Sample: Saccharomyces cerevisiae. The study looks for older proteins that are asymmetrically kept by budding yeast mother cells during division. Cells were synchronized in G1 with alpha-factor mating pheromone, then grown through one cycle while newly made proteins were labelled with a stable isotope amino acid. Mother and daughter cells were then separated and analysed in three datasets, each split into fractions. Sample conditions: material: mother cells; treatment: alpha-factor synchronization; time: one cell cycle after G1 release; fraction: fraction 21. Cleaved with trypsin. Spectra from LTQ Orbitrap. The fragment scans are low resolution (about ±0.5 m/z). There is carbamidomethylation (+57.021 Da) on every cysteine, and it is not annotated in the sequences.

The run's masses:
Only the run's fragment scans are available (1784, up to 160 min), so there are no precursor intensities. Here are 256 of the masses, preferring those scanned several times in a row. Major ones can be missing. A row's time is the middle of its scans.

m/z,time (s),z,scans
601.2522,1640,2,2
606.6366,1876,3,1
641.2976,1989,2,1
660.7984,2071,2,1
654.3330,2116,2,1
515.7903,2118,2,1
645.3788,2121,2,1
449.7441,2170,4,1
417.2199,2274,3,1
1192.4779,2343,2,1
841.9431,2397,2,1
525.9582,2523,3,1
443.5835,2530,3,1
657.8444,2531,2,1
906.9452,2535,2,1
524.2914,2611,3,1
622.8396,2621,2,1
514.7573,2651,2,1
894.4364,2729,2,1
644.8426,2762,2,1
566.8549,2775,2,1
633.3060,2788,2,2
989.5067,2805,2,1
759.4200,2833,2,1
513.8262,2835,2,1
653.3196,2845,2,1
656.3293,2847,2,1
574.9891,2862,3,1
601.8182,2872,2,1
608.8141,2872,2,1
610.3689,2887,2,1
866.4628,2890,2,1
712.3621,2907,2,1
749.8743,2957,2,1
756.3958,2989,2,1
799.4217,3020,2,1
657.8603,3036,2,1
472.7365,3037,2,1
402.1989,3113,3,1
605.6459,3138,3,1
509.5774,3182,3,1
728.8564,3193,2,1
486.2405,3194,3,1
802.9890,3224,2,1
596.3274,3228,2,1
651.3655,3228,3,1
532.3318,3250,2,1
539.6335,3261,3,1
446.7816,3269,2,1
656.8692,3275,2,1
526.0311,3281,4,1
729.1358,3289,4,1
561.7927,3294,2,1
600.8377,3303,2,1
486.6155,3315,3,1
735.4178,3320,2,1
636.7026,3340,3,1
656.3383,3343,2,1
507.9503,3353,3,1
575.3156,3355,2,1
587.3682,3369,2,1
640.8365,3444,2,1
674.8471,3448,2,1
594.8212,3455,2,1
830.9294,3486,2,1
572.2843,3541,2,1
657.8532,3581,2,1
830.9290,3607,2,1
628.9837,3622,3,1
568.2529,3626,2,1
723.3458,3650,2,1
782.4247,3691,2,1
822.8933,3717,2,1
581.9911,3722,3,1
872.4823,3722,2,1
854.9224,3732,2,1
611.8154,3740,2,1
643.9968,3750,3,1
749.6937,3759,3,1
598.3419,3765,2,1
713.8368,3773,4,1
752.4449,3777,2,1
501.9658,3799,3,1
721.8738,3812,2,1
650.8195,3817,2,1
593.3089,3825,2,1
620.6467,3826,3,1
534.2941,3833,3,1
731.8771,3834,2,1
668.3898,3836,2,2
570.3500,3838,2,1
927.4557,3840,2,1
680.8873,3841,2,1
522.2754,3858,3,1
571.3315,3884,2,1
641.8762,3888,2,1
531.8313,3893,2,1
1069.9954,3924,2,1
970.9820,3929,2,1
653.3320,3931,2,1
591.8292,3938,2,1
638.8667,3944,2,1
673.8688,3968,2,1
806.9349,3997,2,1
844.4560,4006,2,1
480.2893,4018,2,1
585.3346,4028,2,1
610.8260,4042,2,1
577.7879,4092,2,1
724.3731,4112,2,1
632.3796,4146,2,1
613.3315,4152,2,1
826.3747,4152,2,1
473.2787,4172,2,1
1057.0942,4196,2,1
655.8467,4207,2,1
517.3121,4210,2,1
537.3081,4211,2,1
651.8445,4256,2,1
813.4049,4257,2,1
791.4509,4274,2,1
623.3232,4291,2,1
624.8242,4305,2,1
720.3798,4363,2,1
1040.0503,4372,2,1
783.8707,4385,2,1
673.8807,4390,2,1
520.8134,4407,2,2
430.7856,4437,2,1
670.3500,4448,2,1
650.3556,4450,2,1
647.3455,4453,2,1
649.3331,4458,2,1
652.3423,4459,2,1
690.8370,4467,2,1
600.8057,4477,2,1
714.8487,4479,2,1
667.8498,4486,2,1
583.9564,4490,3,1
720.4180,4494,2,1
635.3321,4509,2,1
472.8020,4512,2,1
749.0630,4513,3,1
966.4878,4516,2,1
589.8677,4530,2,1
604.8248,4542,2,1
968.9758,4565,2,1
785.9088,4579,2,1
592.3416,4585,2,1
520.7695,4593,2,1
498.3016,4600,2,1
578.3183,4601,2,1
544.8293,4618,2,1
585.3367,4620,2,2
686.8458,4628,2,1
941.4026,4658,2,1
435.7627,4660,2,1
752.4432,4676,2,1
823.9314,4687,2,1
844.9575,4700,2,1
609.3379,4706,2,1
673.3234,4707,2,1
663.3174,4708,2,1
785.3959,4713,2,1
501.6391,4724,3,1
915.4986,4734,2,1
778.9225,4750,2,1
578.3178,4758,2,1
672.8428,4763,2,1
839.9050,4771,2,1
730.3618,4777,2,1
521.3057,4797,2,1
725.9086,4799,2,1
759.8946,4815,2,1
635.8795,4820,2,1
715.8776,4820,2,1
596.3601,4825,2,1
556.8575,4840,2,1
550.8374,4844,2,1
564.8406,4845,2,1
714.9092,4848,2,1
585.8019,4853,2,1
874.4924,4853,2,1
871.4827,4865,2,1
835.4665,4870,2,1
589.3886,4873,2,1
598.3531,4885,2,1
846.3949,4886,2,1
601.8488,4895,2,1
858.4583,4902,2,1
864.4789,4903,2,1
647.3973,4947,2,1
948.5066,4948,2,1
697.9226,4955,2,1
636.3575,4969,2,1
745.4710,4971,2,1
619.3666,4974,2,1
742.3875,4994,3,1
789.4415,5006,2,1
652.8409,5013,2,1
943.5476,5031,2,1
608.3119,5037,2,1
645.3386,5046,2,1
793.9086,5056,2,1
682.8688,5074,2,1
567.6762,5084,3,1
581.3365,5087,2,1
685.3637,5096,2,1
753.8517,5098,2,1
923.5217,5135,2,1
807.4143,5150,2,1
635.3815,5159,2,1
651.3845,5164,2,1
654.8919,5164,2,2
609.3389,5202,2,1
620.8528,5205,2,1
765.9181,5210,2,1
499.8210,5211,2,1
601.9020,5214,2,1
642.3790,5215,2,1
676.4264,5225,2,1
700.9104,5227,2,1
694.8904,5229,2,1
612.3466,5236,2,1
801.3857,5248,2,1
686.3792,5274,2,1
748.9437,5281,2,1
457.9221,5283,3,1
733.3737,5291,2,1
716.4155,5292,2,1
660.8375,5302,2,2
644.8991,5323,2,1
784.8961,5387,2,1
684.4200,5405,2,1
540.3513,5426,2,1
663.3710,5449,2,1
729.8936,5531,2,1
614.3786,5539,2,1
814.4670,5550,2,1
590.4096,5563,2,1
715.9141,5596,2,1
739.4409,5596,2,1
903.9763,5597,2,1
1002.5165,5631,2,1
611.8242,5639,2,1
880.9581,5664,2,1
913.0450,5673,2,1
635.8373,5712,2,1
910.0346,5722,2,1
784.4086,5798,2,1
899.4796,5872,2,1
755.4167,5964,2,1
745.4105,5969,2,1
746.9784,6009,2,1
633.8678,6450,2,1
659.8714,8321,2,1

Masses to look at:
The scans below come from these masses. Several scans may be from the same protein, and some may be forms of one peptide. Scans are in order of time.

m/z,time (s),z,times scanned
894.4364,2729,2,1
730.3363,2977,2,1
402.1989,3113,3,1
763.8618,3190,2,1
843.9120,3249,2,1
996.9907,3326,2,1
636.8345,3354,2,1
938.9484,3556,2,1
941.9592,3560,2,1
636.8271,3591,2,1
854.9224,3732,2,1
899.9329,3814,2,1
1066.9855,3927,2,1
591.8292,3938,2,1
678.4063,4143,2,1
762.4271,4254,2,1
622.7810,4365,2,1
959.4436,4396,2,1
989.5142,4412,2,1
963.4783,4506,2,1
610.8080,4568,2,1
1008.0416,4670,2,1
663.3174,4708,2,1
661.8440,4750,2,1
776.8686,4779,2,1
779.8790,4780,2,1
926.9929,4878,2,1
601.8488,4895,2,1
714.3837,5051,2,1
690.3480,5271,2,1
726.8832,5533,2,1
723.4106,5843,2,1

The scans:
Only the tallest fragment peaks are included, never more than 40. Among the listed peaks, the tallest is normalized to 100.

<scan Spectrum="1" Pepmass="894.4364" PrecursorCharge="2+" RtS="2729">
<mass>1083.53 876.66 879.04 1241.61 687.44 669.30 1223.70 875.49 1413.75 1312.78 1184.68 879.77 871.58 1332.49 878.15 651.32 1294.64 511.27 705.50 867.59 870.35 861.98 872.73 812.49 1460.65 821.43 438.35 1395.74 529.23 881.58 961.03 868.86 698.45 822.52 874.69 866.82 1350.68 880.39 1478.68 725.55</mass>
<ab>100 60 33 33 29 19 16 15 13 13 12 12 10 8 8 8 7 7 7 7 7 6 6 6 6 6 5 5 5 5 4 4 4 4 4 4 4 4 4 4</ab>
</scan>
Fragment annotation: 438.35 (y3), 725.55 (y6), 812.49 (y7), 1083.53 (y10), 1184.68 (y11), 1241.61 (y12), 1312.78 (y13), 1413.75 (y14), 705.50 (b8), 1350.68 (b15), 1478.68 (b16), 881.58 (y8-H2O), 1223.70 (y12-H2O), 1294.64 (y13-H2O), 1395.74 (y14-H2O), 698.45 (y14-H2O^2+), 529.23 (b6-H2O), 687.44 (b8-H2O), 871.58 (b10-H2O), 1460.65 (b16-H2O), 872.73 (b10-H2O isotope)
Sequences that fit: {"SSTVTAGTPSSSSSIQYK": 0.99}
From: Serine/threonine-protein kinase KIC1 (KIC1, P38692)

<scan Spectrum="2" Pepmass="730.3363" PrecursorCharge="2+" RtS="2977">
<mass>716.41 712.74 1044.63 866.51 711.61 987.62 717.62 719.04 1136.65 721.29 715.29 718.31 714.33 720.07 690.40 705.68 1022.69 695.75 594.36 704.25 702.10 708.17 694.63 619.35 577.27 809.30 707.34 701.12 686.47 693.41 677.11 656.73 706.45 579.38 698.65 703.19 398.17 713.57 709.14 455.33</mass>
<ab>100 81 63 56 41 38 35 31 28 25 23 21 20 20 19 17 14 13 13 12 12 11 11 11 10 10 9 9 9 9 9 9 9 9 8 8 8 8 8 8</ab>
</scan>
Fragment annotation: 809.30 (y7), 866.51 (y8), 1022.69 (y10), 1136.65 (y11), 577.27 (b5-NH3), 594.36 (b5 or y5), 721.29 (precursor-H2O^2+)
Sequences that fit: {"YCNGVGNTFVNSK": 0.99}
From: Rho-GTPase-activating protein RGD2 (RGD2, P43556)

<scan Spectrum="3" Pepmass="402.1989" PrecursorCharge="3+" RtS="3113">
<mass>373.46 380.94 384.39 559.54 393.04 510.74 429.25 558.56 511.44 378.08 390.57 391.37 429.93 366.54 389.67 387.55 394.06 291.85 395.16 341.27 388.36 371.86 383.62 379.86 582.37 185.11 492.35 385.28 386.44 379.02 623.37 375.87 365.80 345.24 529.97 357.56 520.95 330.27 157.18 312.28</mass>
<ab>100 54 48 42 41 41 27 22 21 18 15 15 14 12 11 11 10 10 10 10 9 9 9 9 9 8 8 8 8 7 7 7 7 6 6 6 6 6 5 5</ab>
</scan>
Fragment annotation: 345.24 (y3), 492.35 (y4), 623.37 (y5), 312.28 (y5^2+), 380.94 (y6^2+), 429.25 (y7^2+), 510.74 (y8^2+), 559.54 (y9^2+), 373.46 (y9^3+), 185.11 (b2), 582.37 (b5), 291.85 (b5^2+), 529.97 (b9^2+), 371.86 (y6-H2O^2+), 330.27 (b3-H2O), 157.18 (a2)
Sequences that fit: {"SPYPHMFPTK": 0.99}
From: Thiosulfate sulfurtransferase TUM1 (TUM1, Q08686)

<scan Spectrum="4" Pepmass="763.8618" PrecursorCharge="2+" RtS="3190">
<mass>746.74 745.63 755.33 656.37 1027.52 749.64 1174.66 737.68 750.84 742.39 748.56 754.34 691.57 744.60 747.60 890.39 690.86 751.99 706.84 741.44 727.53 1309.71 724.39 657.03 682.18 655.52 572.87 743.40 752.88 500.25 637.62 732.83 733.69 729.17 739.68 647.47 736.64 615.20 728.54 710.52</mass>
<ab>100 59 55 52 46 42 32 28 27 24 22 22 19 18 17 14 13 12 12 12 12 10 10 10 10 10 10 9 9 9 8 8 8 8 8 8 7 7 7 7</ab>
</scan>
Fragment annotation: 615.20 (y5), 890.39 (y7), 1027.52 (y8), 1174.66 (y9), 656.37 (y10^2+), 706.84 (y11^2+), 500.25 (b4), 1309.71 (b10), 655.52 (b10^2+), 690.86 (b11^2+), 647.47 (y10-H2O^2+), 755.33 (precursor-H2O^2+)
Sequences that fit: {"NTHFHQFSYFAK": 0.99}
From: ER-derived vesicles protein ERV46 (ERV46, P39727)

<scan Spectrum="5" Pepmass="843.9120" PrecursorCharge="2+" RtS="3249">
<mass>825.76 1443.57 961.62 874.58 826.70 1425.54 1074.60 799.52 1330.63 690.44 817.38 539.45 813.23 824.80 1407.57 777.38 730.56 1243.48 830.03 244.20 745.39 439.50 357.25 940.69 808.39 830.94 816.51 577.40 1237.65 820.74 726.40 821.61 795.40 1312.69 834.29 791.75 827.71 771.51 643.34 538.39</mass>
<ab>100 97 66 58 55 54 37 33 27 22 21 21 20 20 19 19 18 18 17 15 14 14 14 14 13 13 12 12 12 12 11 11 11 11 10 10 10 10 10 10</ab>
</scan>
Fragment annotation: 244.20 (y2), 357.25 (y3), 643.34 (y6), 730.56 (y7), 817.38 (y8), 874.58 (y9), 961.62 (y10), 1074.60 (y11), 1237.65 (y12), 1425.54 (y14), 726.40 (b7), 813.23 (b8), 1243.48 (b13), 1330.63 (b14), 1443.57 (b15), 795.40 (b8-H2O), 1312.69 (b14-H2O)
Sequences that fit: {"SSSSTYLSGSSQASLPK": 0.99}
From: Activator of SKN7 protein 10 (ASK10, P48361)

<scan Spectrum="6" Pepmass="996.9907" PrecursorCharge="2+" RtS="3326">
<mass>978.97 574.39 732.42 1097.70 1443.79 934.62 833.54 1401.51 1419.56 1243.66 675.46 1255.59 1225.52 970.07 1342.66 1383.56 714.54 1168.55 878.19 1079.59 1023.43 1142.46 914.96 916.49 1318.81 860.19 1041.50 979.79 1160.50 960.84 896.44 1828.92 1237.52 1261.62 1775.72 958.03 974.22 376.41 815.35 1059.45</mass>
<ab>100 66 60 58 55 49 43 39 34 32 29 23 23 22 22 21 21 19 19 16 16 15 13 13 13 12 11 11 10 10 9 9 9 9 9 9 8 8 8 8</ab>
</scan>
Fragment annotation: 376.41 (y4), 574.39 (y6), 675.46 (y7), 732.42 (y8), 833.54 (y9), 934.62 (y10), 1097.70 (y11), 1168.55 (y12), 1255.59 (y13), 1342.66 (y14), 1443.79 (y15), 896.44 (b9), 1059.45 (b10), 1160.50 (b11), 1261.62 (b12), 1318.81 (b13), 1419.56 (b14), 1775.72 (b18), 714.54 (y8-H2O), 815.35 (y9-H2O), 916.49 (y10-H2O), 1079.59 (y11-H2O), 1041.50 (b10-H2O), 1142.46 (b11-H2O), 1243.66 (b12-H2O), 1828.92 (b19-H2O)
Sequences that fit: {"VYSSITSSAYTTGTPTSAAK": 0.99}
From: GTPase-activating protein BEM3 (BEM3, P32873)

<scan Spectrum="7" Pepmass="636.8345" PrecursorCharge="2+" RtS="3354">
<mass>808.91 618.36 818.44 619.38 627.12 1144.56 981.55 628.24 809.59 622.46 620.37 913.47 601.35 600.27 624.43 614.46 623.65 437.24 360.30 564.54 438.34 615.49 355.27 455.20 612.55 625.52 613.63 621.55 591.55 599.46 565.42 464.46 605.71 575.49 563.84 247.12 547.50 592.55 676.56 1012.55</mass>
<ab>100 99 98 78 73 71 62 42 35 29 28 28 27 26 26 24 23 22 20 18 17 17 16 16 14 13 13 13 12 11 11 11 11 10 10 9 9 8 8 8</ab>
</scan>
Fragment annotation: 360.30 (y3), 622.46 (y5), 818.44 (y7), 981.55 (y8), 1144.56 (y9), 455.20 (b3), 913.47 (b7), 1012.55 (b8), 437.24 (b3-H2O), 563.84 (b9^2+ or y9-H2O^2+)
Sequences that fit: {"KYYPVFDVNK": 0.99}
From: DNA repair and recombination protein RDH54 (RDH54, P38086)

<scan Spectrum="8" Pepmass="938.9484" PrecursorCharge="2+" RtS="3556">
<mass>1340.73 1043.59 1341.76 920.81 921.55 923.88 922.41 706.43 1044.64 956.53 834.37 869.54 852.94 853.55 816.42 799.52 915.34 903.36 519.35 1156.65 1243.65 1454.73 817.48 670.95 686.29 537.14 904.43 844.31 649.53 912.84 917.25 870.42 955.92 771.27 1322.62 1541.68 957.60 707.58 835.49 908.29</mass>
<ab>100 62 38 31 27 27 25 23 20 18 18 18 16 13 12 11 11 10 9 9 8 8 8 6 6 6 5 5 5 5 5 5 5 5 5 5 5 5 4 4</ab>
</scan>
Fragment annotation: 649.53 (y6), 706.43 (y7), 869.54 (y8), 956.53 (y9), 1043.59 (y10), 1156.65 (y11), 1243.65 (y12), 1340.73 (y13), 670.95 (y13^2+), 1454.73 (y14), 1541.68 (y15), 852.94 (y16^2+), 834.37 (b8), 921.55 (b9), 1322.62 (y13-H2O), 519.35 (b5-H2O), 816.42 (b8-H2O), 903.36 (b9-H2O), 707.58 (y7 isotope), 835.49 (b8 isotope), 870.42 (y8 isotope), 957.60 (y9 isotope), 1044.64 (y10 isotope), 1341.76 (y13 isotope)
Sequences that fit: {"TAYSNPSLSSYGNSTSIK": 0.99}
From: Protein SAP1 (SAP1, P39955)

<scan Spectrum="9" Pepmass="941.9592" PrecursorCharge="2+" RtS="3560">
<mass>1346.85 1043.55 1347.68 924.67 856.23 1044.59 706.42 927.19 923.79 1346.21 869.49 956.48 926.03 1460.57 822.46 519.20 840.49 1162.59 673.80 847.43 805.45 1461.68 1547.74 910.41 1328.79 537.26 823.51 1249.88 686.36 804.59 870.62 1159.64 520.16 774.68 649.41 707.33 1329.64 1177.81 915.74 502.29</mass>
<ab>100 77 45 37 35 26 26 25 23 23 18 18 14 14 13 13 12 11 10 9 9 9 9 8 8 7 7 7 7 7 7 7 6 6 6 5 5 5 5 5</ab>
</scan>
Compared with scan 8, this peptide measures about 6.02 Da heavier. Moved by the same mass, divided by the ion's charge: that scan's y11 to 1162.59, y13 to 1346.85, y13^2+ to 673.80, y14 to 1460.57, y15 to 1547.74.
Fragment annotation: 1162.59 (y11), 1346.85 (y13), 673.80 (y13^2+), 1460.57 (y14), 1547.74 (y15), 774.68 (y15^2+), 856.23 (y16^2+), 537.26 (b5), 1328.79 (y13-H2O), 519.20 (b5-H2O), 1347.68 (y13 isotope), 1461.68 (y14 isotope)
Sequences that fit: {"TAYSNPSLSSYGNSTSIK[Label:13C(6)]": 0.90}
From: Protein SAP1 (SAP1, P39955)

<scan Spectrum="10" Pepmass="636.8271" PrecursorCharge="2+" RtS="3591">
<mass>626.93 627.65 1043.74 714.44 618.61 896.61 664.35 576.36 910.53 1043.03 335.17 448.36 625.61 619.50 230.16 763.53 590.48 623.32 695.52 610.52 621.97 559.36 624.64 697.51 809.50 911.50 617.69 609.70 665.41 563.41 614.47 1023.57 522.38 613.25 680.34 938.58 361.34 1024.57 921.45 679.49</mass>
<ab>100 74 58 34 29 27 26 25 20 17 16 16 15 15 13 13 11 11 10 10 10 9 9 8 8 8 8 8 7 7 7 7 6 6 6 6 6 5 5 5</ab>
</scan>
Fragment annotation: no ion series assigned
Sequences that fit: no confident match

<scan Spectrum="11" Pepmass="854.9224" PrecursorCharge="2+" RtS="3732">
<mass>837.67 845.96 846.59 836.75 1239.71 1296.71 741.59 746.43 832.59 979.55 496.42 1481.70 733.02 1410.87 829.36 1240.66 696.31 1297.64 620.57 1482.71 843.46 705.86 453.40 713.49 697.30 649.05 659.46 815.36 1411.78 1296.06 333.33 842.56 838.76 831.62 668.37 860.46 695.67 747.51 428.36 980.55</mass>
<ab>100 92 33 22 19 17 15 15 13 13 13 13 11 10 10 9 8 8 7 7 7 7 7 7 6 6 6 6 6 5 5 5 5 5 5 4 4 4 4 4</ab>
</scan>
Fragment annotation: 979.55 (y8), 1239.71 (y10), 620.57 (y10^2+), 1296.71 (y11), 649.05 (y11^2+), 1410.87 (y12), 705.86 (y12^2+), 1481.70 (y13), 741.59 (y13^2+), 843.46 (b8), 453.40 (b5-NH3), 713.49 (b7-NH3), 845.96 (precursor-H2O^2+), 980.55 (y8 isotope), 1240.66 (y10 isotope), 1297.64 (y11 isotope), 1411.78 (y12 isotope), 1482.71 (y13 isotope)
Sequences that fit: {"QVANGPYLNSYYASR[Label:13C(6)]": 0.85}
From: Chromatin structure-remodeling complex protein RSC3 (RSC3, Q06639)

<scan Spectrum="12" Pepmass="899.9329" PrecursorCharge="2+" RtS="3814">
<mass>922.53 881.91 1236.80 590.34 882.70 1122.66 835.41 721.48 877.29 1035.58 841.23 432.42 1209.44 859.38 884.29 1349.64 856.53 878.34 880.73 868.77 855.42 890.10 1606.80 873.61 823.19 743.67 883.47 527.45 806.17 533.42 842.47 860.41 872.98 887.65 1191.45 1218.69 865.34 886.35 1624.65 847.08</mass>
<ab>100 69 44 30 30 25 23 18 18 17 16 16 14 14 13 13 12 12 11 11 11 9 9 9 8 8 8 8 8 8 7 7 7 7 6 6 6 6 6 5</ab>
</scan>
Fragment annotation: 432.42 (y4), 533.42 (y5), 590.34 (y6), 721.48 (y7), 835.41 (y8), 922.53 (y9), 1035.58 (y10), 1122.66 (y11), 1236.80 (y12), 806.17 (y16^2+), 856.53 (y17^2+), 877.29 (b9), 1209.44 (b12), 1624.65 (b17), 1218.69 (y12-H2O), 859.38 (b9-H2O), 1191.45 (b12-H2O), 1606.80 (b17-H2O), 1349.64 (y13 or b14-H2O), 878.34 (b9 isotope)
Sequences that fit: {"STSSSINSISNMGTSAVR": 0.99}
From: GTPase-activating protein GYP1 (GYP1, Q08484)

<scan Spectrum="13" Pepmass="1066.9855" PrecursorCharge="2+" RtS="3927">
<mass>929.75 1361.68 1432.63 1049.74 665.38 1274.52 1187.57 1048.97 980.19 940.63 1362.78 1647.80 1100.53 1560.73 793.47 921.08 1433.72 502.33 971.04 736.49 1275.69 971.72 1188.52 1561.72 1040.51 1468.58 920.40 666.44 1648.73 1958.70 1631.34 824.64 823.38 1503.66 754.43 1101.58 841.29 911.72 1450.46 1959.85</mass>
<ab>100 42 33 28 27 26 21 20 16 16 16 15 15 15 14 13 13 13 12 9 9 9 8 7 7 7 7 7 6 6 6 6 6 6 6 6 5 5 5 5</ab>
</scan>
Fragment annotation: 502.33 (y4), 665.38 (y5), 793.47 (y6), 940.63 (y7), 1100.53 (y8), 1187.57 (y9), 1274.52 (y10), 1361.68 (y11), 1432.63 (y12), 1503.66 (y13), 1560.73 (y14), 1647.80 (y15), 824.64 (y15^2+), 929.75 (y17^2+), 980.19 (y18^2+), 1468.58 (b15), 920.40 (y17-H2O^2+), 971.04 (y18-H2O^2+), 754.43 (b9-H2O), 666.44 (y5 isotope), 1101.58 (y8 isotope), 1188.52 (y9 isotope), 1275.69 (y10 isotope), 1362.78 (y11 isotope), 1433.72 (y12 isotope), 1561.72 (y14 isotope), 1648.73 (y15 isotope)
Sequences that fit: {"SSTPLSGAASSSCFQYNNVR": 0.99}
From: UBX domain-containing protein 7 (UBX7, P38349)

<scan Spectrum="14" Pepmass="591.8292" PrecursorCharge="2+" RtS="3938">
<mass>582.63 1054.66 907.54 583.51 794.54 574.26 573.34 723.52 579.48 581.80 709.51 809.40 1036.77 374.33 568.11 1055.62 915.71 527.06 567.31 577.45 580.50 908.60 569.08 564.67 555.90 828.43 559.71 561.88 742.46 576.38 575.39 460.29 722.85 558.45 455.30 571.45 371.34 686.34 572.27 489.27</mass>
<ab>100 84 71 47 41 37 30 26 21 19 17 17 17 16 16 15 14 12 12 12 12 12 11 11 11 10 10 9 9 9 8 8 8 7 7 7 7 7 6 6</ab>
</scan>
Fragment annotation: 374.33 (y3), 489.27 (y4), 723.52 (y6), 794.54 (y7), 907.54 (y8), 1054.66 (y9), 460.29 (b4), 809.40 (b7), 371.34 (b3-H2O), 582.63 (precursor-H2O^2+), 908.60 (y8 isotope), 1055.62 (y9 isotope)
Sequences that fit: {"KFLASFDNLK": 0.99}
From: Adenylyl cyclase-associated protein (SRV2, P17555)

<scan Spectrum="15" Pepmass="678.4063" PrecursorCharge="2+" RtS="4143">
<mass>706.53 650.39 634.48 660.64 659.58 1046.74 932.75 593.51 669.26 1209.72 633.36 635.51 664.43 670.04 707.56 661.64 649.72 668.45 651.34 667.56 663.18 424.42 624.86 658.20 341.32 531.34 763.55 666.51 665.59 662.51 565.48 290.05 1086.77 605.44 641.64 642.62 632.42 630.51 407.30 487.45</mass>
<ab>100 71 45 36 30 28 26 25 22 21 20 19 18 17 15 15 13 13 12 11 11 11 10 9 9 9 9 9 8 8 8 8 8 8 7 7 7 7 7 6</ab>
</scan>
Fragment annotation: 424.42 (y3), 650.39 (y5), 763.55 (y6), 1086.77 (y9), 593.51 (b5), 706.53 (b6), 932.75 (b8), 1046.74 (b9), 1209.72 (b10), 605.44 (b10^2+), 407.30 (y3-NH3), 632.42 (y5-H2O), 633.36 (y5-NH3), 565.48 (a5), 669.26 (precursor-H2O^2+), 651.34 (y5 isotope), 707.56 (b6 isotope)
Sequences that fit: {"RIPIIIPENYK": 0.99}
From: AP-3 complex subunit delta (APL5, Q08951)

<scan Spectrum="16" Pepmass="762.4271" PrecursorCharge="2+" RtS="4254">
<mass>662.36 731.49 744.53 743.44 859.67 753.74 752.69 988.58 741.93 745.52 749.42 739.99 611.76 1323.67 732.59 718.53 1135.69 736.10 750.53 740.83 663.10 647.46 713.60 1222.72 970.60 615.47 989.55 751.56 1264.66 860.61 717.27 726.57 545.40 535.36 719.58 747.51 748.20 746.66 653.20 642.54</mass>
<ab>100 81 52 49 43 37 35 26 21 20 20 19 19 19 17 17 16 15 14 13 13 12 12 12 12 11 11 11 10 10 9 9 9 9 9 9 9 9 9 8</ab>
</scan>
Fragment annotation: 535.36 (y4), 731.49 (y6), 859.67 (y7), 988.58 (y8), 1135.69 (y9), 1222.72 (y10), 1323.67 (y11), 662.36 (y11^2+), 1264.66 (b11), 970.60 (y8-H2O), 753.74 (precursor-H2O^2+), 732.59 (y6 isotope), 860.61 (y7 isotope)
Sequences that fit: {"TVTSFEKPVFQLK": 0.99}
From: Nucleoporin NUP159 (NUP159, P40477)

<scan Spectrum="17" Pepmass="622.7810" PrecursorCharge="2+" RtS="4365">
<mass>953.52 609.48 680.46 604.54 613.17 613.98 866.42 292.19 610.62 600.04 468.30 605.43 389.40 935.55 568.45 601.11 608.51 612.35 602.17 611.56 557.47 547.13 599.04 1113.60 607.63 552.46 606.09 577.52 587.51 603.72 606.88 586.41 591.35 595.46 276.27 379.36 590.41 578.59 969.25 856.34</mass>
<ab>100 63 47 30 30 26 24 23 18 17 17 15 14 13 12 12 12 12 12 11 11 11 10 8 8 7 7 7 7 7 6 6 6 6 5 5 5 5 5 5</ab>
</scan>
Fragment annotation: 276.27 (y2), 389.40 (y3), 552.46 (y4), 609.48 (y5), 680.46 (y6), 866.42 (y7), 953.52 (y8), 1113.60 (y9), 557.47 (y9^2+), 292.19 (b2), 379.36 (b3), 856.34 (b7), 591.35 (y5-H2O), 935.55 (y8-H2O), 468.30 (y8-H2O^2+), 547.13 (b4-H2O), 610.62 (y5 isotope)
Sequences that fit: {"MCSWAGYITR": 0.99}
From: Dolichyl-phosphate-mannose--protein mannosyltransferase 6 (PMT6, P42934)

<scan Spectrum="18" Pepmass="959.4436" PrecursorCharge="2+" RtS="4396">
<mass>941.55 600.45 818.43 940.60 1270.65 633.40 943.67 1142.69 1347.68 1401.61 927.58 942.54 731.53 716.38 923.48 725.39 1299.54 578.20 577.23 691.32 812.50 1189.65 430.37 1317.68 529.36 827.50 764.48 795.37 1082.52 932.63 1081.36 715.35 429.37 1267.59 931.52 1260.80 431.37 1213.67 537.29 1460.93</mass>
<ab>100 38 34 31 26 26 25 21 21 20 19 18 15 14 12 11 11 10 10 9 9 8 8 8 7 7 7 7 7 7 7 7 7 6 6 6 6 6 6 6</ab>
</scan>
Fragment annotation: 633.40 (y6), 764.48 (y7), 927.58 (y8), 1142.69 (y10), 1213.67 (y11), 1270.65 (y12), 1401.61 (y13), 529.36 (y5-NH3), 1267.59 (b12-H2O)
Sequences that fit: {"TNSTIMGASQYMSSNGLR": 0.90}
From: Negative growth regulatory protein NGR1 (NGR1, P32831)

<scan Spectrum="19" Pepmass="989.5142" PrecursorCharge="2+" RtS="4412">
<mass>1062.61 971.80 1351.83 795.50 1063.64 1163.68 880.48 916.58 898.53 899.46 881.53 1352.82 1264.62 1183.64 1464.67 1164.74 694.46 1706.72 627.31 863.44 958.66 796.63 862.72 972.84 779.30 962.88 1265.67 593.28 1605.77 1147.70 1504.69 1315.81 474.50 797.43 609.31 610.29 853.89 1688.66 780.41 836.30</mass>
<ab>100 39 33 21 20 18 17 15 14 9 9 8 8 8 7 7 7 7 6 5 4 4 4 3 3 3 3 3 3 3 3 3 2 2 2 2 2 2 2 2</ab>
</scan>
Fragment annotation: 694.46 (y6), 795.50 (y7), 1062.61 (y10), 1163.68 (y11), 1264.62 (y12), 1351.83 (y13), 1464.67 (y14), 627.31 (b6), 916.58 (b9), 1183.64 (b12), 1504.69 (b15), 1605.77 (b16), 609.31 (b6-H2O), 898.53 (b9-H2O), 796.63 (y7 isotope), 1063.64 (y10 isotope), 1164.74 (y11 isotope), 1265.67 (y12 isotope), 1352.82 (y13 isotope)
Sequences that fit: {"SALNQISTTPGITGYTTPR": 0.99}
From: Probable zinc transporter MSC2 (MSC2, Q03455)

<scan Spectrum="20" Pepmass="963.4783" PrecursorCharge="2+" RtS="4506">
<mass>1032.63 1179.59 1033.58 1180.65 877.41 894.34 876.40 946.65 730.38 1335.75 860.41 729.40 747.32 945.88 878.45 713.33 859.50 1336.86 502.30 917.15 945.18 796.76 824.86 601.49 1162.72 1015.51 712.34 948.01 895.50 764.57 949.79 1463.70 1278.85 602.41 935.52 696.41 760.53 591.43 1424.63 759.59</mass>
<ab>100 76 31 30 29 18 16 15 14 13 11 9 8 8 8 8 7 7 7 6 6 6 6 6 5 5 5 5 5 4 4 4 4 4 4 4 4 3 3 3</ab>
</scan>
Fragment annotation: 502.30 (y4), 601.49 (y5), 764.57 (y6), 878.45 (y7), 935.52 (y8), 1032.63 (y9), 1179.59 (y10), 1335.75 (y12), 1463.70 (y13), 824.86 (y15^2+), 747.32 (b7), 894.34 (b8), 1424.63 (b13), 860.41 (y7-H2O), 1015.51 (y9-NH3), 729.40 (b7-H2O), 730.38 (b7-NH3), 876.40 (b8-H2O), 877.41 (b8-NH3), 895.50 (b8 isotope), 1033.58 (y9 isotope), 1180.65 (y10 isotope), 1336.86 (y12 isotope)
Sequences that fit: {"YNGQQGVFPGNYVQLNK": 0.99}
From: Reduced viability upon starvation protein 167 (RVS167, P39743)

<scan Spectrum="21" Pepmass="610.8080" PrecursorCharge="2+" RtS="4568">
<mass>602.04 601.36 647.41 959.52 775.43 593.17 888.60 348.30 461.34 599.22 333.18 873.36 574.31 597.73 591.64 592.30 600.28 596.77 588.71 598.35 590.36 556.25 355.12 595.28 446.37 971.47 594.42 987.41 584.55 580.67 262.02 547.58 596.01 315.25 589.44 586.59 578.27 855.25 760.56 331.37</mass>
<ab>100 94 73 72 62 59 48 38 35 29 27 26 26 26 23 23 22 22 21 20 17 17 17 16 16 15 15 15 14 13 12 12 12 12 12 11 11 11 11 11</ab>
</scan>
Fragment annotation: 348.30 (y3), 461.34 (y4), 647.41 (y5), 775.43 (y6), 888.60 (y7), 959.52 (y8), 262.02 (b2), 333.18 (b3), 446.37 (b4), 574.31 (b5), 873.36 (b7), 987.41 (b8), 556.25 (b5-H2O), 315.25 (b3-H2O or y5-H2O^2+), 602.04 (precursor-H2O^2+)
Sequences that fit: {"CTALQWLNSK": 0.99}
From: Leucine aminopeptidase 2 (LAP2, Q10740)

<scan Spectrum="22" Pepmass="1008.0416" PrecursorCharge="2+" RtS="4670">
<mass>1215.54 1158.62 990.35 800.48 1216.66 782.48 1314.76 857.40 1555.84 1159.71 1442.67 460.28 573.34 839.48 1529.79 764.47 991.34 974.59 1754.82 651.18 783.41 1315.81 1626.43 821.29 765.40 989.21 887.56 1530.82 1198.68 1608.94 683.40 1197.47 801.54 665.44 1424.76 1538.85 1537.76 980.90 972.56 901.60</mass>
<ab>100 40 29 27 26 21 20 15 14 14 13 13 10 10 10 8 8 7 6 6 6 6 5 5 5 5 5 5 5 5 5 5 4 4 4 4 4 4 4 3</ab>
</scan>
Fragment annotation: 460.28 (y4), 887.56 (y8), 974.59 (y9), 1158.62 (y11), 1215.54 (y12), 1314.76 (y13), 1529.79 (y15), 857.40 (b9), 1555.84 (b16), 1754.82 (b18), 683.40 (b7-H2O), 839.48 (b9-H2O), 1537.76 (b16-H2O), 1608.94 (b17-H2O), 573.34 (y5 or b6), 782.48 (b8-H2O or y7-H2O), 800.48 (y7 or b8), 1442.67 (y14 or b15), 1159.71 (y11 isotope), 1216.66 (y12 isotope), 1315.81 (y13 isotope), 1530.82 (y15 isotope)
Sequences that fit: {"TLSALSQVGPSSSNLLAQNK": 0.99}
From: Serine/threonine-protein kinase STE11 (STE11, P23561)

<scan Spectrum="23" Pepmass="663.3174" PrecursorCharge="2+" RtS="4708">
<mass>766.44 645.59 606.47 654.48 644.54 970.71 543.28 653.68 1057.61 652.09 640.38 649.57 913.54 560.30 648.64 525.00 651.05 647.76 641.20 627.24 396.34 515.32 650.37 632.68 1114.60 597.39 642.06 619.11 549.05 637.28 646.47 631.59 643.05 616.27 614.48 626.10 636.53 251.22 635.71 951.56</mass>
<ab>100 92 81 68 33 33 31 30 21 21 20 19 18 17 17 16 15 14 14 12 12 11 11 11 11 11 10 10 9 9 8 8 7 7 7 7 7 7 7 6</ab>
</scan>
Fragment annotation: 766.44 (y7), 913.54 (y8), 970.71 (y9), 1057.61 (y10), 1114.60 (y11), 606.47 (y12^2+), 560.30 (b6), 549.05 (y11-H2O^2+), 597.39 (y12-H2O^2+), 251.22 (b3-H2O), 396.34 (b5-NH3), 543.28 (b6-NH3), 640.38 (b7-NH3), 654.48 (precursor-H2O^2+)
Sequences that fit: {"NPGSGFPFGNGFK": 0.99}
From: DnaJ-like chaperone JEM1 (JEM1, P40358)

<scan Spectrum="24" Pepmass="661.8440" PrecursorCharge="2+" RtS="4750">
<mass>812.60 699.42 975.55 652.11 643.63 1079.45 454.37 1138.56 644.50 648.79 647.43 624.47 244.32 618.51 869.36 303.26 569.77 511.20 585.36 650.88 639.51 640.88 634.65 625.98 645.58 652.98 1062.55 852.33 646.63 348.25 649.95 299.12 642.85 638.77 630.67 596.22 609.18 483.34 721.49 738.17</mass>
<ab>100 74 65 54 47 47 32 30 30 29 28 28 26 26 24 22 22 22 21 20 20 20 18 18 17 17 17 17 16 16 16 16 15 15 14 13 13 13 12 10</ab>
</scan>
Fragment annotation: 244.32 (y2), 454.37 (y4), 585.36 (y5), 699.42 (y6), 812.60 (y7), 975.55 (y8), 1138.56 (y9), 569.77 (y9^2+), 618.51 (y10^2+), 348.25 (b3), 511.20 (b4), 869.36 (b7), 1079.45 (b9), 852.33 (b7-NH3), 1062.55 (b9-NH3), 483.34 (a4)
Sequences that fit: {"SPYYINMPIPK": 0.99}
From: Regulator of the glycerol channel 1 (RGC1, Q06108)

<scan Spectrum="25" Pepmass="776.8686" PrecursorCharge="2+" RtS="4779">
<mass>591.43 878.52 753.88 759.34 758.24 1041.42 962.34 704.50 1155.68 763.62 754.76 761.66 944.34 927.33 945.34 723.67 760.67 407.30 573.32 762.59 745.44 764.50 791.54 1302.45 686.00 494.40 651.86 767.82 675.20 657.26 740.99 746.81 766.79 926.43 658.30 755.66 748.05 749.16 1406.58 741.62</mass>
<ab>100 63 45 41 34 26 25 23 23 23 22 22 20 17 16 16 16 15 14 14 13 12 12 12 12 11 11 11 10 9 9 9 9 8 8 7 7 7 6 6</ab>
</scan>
Fragment annotation: 407.30 (y3), 494.40 (y4), 591.43 (y5), 704.50 (y6), 791.54 (y7), 878.52 (y8), 1155.68 (y10), 651.86 (y11^2+), 1406.58 (b12), 573.32 (y5-H2O), 657.26 (b5-H2O), 745.44 (b6-NH3), 767.82 (precursor-H2O^2+)
Sequences that fit: {"YSFNYSSLPSPYK": 0.99}
From: Nucleoporin NUP60 (NUP60, P39705)

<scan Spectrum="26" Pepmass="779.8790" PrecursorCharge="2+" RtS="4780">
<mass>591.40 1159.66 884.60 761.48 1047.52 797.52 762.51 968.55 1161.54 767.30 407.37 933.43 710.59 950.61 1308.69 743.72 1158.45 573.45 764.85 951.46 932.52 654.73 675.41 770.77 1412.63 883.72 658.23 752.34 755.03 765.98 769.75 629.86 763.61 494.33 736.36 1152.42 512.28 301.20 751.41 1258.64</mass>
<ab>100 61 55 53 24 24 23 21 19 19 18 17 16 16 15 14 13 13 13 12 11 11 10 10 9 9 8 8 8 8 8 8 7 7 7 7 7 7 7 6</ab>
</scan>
Relative to scan 25, this peptide measures about 6.02 Da heavier. Shifted by that mass: that scan's y6 to 710.59, y7 to 797.52, y8 to 884.60, y10 to 1161.54.
Fragment annotation: 710.59 (y6), 797.52 (y7), 884.60 (y8), 1047.52 (y9), 1161.54 (y10), 1308.69 (y11), 512.28 (b4), 675.41 (b5), 494.33 (b4-H2O), 658.23 (b5-NH3), 770.77 (precursor-H2O^2+)
Sequences that fit: {"YSFNYSSLPSPYK[Label:13C(6)]": 0.99}
From: Nucleoporin NUP60 (NUP60, P39705)

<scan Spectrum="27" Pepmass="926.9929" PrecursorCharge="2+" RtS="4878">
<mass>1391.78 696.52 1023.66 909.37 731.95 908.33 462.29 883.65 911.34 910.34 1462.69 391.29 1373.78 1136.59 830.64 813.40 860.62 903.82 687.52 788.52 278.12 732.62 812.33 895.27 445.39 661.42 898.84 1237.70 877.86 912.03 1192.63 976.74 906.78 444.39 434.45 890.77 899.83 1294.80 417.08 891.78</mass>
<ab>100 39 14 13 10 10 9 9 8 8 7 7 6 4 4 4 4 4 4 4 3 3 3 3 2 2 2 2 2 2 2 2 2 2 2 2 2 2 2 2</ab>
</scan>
Fragment annotation: 661.42 (y6), 732.62 (y7), 860.62 (y8), 1023.66 (y9), 1136.59 (y10), 1237.70 (y11), 1391.78 (y13), 696.52 (y13^2+), 1462.69 (y14), 731.95 (y14^2+), 788.52 (y15^2+), 278.12 (b2), 391.29 (b3), 462.29 (b4), 830.64 (b8), 1192.63 (b11), 1373.78 (y13-H2O), 687.52 (y13-H2O^2+), 445.39 (b4-NH3), 812.33 (b8-H2O), 813.40 (b8-NH3)
Sequences that fit: {"YNLAPGTLYQANVTSLK": 0.99}
From: tRNA (32-2'-O)-methyltransferase regulator TRM732 (TRM732, Q03496)

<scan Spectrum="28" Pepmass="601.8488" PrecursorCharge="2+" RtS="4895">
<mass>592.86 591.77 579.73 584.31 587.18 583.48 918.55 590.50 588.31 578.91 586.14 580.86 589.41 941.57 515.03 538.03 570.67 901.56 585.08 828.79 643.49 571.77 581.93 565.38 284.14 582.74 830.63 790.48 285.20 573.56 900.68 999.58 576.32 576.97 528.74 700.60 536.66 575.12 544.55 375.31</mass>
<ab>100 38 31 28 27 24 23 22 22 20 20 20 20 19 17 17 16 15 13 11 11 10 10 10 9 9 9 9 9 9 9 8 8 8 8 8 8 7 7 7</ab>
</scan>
Fragment annotation: 515.03 (y5), 586.14 (y6), 700.60 (y7), 941.57 (y9), 544.55 (y10^2+), 375.31 (b3), 999.58 (b9), 592.86 (precursor-H2O^2+)
Sequences that fit: {"NFLQNALVVGK": 0.99}
From: E3 SUMO-protein ligase SIZ1 (SIZ1, Q04195)

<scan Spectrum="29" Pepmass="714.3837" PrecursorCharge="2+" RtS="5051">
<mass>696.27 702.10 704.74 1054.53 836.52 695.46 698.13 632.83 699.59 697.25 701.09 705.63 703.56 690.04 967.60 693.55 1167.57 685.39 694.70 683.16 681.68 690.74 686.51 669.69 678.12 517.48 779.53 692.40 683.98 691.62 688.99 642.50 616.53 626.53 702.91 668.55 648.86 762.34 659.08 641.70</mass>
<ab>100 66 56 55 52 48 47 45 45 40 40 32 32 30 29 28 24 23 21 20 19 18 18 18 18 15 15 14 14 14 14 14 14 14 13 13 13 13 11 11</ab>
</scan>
Fragment annotation: 517.48 (y5), 616.53 (y6), 779.53 (y7), 836.52 (y8), 967.60 (y9), 1054.53 (y10), 1167.57 (y11), 632.83 (y12^2+)
Sequences that fit: {"YPLSMGYVGVITK": 0.99}
From: Dynamin-like GTPase MGM1, mitochondrial (MGM1, P32266)

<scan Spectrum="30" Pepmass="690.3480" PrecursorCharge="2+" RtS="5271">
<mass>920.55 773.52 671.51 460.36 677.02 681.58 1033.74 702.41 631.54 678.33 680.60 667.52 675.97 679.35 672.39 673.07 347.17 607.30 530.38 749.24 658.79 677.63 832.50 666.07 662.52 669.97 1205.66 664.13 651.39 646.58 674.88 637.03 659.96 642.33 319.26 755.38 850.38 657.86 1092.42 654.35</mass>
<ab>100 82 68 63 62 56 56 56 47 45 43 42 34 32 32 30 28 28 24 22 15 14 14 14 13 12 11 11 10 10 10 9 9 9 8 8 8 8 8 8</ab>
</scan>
Fragment annotation: 530.38 (y4), 631.54 (y5), 702.41 (y6), 773.52 (y7), 920.55 (y8), 1033.74 (y9), 347.17 (b2), 460.36 (b3), 607.30 (b4), 678.33 (b5), 749.24 (b6), 850.38 (b7), 1092.42 (b9), 1205.66 (b10), 755.38 (y7-H2O), 832.50 (b7-H2O), 319.26 (a2), 681.58 (precursor-H2O^2+)
Sequences that fit: {"CWLFAATNQLR": 0.99}
From: Cysteine proteinase 1, mitochondrial (LAP3, Q01532)

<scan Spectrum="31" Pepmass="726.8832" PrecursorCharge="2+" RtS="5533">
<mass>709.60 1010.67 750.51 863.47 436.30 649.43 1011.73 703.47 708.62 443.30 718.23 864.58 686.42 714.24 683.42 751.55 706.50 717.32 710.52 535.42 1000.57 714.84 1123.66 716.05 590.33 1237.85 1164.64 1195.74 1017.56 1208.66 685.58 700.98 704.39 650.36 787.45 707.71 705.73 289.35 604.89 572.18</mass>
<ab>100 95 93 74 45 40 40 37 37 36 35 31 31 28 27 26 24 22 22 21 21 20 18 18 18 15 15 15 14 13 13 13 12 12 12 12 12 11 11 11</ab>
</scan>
Fragment annotation: 289.35 (y2), 436.30 (y3), 535.42 (y4), 649.43 (y5), 750.51 (y6), 863.47 (y7), 1010.67 (y8), 1123.66 (y9), 1237.85 (y10), 443.30 (b4), 590.33 (b5), 703.47 (b6), 1017.56 (b9), 1164.64 (b10), 686.42 (b6-NH3), 787.45 (b7-NH3), 1000.57 (b9-NH3), 718.23 (precursor-H2O^2+), 650.36 (y5 isotope), 704.39 (b6 isotope), 751.55 (y6 isotope), 864.58 (y7 isotope), 1011.73 (y8 isotope)
Sequences that fit: {"NTNLFITNVFNR": 0.99}
From: LSM2-LSM8 complex subunit LSM8 (LSM8, P47093)

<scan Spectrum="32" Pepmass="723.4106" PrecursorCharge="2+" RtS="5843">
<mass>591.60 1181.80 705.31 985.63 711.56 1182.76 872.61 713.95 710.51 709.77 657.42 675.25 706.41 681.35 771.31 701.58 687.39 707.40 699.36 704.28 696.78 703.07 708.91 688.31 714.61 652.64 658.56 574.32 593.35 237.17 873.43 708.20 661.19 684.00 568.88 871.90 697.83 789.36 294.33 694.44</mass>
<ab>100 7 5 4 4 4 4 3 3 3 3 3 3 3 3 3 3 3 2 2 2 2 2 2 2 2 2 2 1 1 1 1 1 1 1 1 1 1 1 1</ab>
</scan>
Fragment annotation: 872.61 (y7), 985.63 (y8), 1181.80 (y10), 591.60 (y10^2+), 675.25 (b6), 873.43 (y7 isotope), 1182.76 (y10 isotope)
Sequences that fit: {"TYPVITNPFLFK[Label:13C(6)]": 0.85}
From: Ceramide synthase LAG1 (LAG1, P38703)

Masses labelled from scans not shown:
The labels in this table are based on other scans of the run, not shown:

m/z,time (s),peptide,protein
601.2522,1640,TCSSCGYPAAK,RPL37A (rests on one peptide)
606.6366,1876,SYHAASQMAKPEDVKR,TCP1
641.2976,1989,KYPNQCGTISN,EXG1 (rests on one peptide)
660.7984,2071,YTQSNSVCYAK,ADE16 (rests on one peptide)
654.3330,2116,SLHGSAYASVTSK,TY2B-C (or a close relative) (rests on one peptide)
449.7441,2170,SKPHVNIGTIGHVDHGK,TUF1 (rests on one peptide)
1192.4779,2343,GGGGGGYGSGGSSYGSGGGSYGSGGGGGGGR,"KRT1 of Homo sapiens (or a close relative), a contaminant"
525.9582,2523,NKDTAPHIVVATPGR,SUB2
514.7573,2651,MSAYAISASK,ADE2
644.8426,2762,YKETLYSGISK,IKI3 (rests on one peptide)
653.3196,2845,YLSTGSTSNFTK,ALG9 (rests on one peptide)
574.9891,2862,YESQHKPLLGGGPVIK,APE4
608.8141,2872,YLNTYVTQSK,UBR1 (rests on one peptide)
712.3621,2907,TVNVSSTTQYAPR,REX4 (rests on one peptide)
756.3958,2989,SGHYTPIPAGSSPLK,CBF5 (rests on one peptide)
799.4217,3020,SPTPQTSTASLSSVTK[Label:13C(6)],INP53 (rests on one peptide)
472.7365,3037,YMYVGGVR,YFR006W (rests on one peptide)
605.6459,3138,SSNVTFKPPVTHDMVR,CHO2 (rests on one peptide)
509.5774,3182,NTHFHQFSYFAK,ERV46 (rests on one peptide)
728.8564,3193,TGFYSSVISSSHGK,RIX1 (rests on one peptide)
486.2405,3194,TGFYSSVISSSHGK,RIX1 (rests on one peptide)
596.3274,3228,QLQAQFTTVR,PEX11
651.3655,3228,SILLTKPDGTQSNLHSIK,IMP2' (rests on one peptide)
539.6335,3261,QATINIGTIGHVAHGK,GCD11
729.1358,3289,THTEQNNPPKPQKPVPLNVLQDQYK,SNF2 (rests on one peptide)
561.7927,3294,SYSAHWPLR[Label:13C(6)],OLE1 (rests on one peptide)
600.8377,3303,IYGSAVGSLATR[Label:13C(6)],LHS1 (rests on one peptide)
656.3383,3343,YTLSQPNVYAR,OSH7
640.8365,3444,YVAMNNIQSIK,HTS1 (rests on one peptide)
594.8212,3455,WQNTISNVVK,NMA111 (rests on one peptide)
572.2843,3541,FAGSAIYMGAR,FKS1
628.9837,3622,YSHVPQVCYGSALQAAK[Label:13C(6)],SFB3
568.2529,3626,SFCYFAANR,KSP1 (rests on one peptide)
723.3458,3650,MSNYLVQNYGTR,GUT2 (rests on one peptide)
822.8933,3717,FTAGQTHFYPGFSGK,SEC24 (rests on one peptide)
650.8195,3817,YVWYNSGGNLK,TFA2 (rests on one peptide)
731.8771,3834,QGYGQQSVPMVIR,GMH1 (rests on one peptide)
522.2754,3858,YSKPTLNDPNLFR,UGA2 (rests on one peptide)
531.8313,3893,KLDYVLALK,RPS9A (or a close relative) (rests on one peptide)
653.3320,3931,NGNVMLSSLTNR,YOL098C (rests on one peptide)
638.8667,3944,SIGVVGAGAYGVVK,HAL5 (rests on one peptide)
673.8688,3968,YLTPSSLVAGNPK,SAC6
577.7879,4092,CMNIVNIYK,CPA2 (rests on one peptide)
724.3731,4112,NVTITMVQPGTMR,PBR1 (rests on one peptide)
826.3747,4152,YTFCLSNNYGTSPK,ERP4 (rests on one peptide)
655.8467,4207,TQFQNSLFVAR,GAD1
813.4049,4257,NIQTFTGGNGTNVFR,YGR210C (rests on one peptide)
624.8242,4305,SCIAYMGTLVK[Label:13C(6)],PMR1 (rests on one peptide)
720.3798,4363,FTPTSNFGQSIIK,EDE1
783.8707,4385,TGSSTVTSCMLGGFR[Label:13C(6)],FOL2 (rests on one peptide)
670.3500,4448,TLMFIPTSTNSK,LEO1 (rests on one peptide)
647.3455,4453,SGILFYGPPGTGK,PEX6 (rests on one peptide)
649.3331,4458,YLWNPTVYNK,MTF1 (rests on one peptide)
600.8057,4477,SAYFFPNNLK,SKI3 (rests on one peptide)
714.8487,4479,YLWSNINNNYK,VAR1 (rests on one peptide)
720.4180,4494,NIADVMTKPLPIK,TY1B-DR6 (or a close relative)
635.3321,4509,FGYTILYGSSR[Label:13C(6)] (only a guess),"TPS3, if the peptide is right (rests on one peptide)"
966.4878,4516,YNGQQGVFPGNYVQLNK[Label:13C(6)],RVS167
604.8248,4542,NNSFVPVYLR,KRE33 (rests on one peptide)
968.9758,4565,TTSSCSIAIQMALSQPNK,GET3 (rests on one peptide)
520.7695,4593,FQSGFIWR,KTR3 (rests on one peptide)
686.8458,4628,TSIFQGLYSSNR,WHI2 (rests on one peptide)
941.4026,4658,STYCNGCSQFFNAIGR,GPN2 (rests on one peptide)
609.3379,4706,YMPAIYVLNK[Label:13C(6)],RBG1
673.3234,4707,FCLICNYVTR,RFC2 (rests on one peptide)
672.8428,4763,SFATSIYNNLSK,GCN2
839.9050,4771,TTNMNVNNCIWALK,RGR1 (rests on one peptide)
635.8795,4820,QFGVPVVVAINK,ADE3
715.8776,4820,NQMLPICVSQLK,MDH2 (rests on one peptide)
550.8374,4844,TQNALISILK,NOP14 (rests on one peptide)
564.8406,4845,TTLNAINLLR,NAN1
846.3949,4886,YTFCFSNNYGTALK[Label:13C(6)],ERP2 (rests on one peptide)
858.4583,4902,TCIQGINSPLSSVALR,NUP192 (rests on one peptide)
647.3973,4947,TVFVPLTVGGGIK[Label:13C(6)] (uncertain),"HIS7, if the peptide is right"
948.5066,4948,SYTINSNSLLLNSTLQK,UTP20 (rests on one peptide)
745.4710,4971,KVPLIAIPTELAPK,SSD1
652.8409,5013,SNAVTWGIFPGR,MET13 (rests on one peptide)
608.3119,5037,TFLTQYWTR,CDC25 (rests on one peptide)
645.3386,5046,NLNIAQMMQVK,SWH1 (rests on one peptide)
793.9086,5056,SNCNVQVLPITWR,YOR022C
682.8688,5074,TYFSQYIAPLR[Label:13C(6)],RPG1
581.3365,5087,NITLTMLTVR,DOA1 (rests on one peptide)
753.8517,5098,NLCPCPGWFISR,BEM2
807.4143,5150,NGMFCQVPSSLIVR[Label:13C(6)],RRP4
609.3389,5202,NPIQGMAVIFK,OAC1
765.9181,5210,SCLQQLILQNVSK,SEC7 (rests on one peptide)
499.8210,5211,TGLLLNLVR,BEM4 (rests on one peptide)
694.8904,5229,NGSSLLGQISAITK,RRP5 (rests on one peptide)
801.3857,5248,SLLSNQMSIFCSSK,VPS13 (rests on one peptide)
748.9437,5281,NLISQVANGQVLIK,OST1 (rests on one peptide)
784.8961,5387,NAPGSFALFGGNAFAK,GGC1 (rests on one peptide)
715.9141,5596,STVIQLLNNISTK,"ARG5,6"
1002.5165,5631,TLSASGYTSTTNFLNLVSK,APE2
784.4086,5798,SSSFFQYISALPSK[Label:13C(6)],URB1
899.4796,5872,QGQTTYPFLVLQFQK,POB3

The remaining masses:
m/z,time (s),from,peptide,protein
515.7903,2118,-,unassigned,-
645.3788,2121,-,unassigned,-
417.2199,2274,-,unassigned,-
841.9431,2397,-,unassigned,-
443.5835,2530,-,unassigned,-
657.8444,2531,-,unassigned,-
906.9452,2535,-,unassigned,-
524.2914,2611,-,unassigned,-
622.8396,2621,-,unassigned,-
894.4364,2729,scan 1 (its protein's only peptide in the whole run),SSTVTAGTPSSSSSIQYK,KIC1 (rests on one peptide)
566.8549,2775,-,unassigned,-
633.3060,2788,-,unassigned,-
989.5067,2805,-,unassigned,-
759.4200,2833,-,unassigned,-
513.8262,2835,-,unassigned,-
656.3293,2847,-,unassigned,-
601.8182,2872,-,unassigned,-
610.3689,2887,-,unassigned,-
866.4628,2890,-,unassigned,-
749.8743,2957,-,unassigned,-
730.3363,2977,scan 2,YCNGVGNTFVNSK,RGD2
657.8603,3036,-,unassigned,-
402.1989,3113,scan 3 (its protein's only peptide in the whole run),SPYPHMFPTK,TUM1 (rests on one peptide)
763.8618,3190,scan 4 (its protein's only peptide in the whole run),NTHFHQFSYFAK,ERV46 (rests on one peptide)
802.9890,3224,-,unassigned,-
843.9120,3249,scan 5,SSSSTYLSGSSQASLPK,ASK10
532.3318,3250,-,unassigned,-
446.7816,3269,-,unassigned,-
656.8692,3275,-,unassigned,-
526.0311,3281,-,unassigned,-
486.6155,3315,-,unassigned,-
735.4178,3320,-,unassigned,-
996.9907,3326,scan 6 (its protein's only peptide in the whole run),VYSSITSSAYTTGTPTSAAK,BEM3 (rests on one peptide)
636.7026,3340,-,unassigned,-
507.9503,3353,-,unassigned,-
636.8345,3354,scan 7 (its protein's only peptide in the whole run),KYYPVFDVNK,RDH54 (rests on one peptide)
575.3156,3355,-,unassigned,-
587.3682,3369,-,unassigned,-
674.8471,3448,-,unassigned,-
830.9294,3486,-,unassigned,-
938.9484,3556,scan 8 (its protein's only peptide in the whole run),TAYSNPSLSSYGNSTSIK,SAP1 (rests on one peptide)
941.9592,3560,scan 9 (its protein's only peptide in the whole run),TAYSNPSLSSYGNSTSIK[Label:13C(6)],SAP1 (rests on one peptide)
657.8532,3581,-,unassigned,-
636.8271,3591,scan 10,unassigned,-
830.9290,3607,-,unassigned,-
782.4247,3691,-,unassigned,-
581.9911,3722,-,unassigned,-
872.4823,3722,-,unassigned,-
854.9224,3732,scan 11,QVANGPYLNSYYASR[Label:13C(6)],RSC3
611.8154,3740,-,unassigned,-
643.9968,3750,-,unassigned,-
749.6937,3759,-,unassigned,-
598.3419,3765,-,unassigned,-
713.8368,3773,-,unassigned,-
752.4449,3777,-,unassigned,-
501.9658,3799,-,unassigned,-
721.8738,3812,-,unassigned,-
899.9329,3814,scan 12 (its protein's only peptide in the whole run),STSSSINSISNMGTSAVR,GYP1 (rests on one peptide)
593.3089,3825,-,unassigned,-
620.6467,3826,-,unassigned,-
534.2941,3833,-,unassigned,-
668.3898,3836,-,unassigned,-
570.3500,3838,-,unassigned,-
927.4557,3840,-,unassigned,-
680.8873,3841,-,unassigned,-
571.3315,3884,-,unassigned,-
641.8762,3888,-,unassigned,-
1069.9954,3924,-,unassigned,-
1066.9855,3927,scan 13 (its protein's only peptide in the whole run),SSTPLSGAASSSCFQYNNVR,UBX7 (rests on one peptide)
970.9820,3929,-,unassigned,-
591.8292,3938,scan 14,KFLASFDNLK,SRV2
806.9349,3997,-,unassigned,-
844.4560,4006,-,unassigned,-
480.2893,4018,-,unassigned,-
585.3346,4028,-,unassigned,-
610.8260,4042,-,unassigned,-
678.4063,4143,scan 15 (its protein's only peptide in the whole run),RIPIIIPENYK,APL5 (rests on one peptide)
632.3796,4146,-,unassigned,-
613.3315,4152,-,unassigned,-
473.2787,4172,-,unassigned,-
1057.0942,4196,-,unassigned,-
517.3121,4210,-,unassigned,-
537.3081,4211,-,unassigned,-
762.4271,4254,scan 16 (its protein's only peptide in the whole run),TVTSFEKPVFQLK,NUP159 (rests on one peptide)
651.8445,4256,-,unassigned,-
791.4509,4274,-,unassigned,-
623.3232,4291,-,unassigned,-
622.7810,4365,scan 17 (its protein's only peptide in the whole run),MCSWAGYITR,PMT6 (rests on one peptide)
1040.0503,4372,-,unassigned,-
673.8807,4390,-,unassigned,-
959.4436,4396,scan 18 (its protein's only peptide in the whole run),TNSTIMGASQYMSSNGLR,NGR1 (rests on one peptide)
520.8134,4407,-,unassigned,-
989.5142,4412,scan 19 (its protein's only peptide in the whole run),SALNQISTTPGITGYTTPR,MSC2 (rests on one peptide)
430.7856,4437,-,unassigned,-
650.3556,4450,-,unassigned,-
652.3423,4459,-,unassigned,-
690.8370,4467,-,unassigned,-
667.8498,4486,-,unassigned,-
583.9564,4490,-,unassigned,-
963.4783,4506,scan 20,YNGQQGVFPGNYVQLNK,RVS167
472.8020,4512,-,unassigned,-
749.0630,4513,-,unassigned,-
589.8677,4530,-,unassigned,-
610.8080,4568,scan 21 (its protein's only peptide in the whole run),CTALQWLNSK,LAP2 (rests on one peptide)
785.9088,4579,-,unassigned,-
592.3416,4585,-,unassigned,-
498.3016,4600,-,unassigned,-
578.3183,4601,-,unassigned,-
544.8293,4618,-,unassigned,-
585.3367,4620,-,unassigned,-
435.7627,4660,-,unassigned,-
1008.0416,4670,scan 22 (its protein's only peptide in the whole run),TLSALSQVGPSSSNLLAQNK,STE11 (rests on one peptide)
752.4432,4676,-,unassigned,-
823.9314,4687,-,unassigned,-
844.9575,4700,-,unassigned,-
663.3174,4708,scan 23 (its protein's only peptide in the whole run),NPGSGFPFGNGFK,JEM1 (rests on one peptide)
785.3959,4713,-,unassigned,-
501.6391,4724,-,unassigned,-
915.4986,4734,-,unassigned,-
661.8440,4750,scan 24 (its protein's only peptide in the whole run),SPYYINMPIPK,RGC1 (rests on one peptide)
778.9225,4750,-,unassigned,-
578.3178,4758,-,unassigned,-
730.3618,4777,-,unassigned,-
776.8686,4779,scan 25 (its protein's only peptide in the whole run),YSFNYSSLPSPYK,NUP60 (rests on one peptide)
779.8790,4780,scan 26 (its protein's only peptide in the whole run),YSFNYSSLPSPYK[Label:13C(6)],NUP60 (rests on one peptide)
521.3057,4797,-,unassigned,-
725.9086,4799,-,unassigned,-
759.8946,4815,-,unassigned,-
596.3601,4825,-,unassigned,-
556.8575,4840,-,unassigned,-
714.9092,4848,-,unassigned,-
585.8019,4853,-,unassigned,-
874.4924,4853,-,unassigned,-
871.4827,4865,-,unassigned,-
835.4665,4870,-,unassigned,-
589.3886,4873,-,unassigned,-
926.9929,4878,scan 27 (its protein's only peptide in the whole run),YNLAPGTLYQANVTSLK,TRM732 (rests on one peptide)
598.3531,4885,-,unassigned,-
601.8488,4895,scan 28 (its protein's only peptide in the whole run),NFLQNALVVGK,SIZ1 (rests on one peptide)
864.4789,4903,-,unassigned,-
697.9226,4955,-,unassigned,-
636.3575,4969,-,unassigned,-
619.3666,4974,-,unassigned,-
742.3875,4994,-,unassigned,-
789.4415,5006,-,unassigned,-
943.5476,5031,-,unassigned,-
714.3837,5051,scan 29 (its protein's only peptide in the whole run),YPLSMGYVGVITK,MGM1 (rests on one peptide)
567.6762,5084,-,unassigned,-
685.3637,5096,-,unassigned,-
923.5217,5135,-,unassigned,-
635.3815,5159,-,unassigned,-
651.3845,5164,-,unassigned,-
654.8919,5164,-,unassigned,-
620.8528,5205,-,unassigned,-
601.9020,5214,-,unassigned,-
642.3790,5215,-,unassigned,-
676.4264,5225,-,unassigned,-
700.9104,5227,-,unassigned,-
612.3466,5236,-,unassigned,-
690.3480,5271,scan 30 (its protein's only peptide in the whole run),CWLFAATNQLR,LAP3 (rests on one peptide)
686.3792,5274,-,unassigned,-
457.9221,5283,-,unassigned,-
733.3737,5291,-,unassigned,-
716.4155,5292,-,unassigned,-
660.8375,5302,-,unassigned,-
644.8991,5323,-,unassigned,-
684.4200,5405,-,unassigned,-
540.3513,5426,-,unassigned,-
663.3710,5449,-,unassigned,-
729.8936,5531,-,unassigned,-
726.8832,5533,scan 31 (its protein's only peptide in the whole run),NTNLFITNVFNR,LSM8 (rests on one peptide)
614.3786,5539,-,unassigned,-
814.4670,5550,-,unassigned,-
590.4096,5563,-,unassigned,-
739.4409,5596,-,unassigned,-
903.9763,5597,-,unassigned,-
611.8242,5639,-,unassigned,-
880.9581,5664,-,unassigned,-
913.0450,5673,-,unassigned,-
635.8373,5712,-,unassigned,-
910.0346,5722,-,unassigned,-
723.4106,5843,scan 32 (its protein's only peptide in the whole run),TYPVITNPFLFK[Label:13C(6)],LAG1 (rests on one peptide)
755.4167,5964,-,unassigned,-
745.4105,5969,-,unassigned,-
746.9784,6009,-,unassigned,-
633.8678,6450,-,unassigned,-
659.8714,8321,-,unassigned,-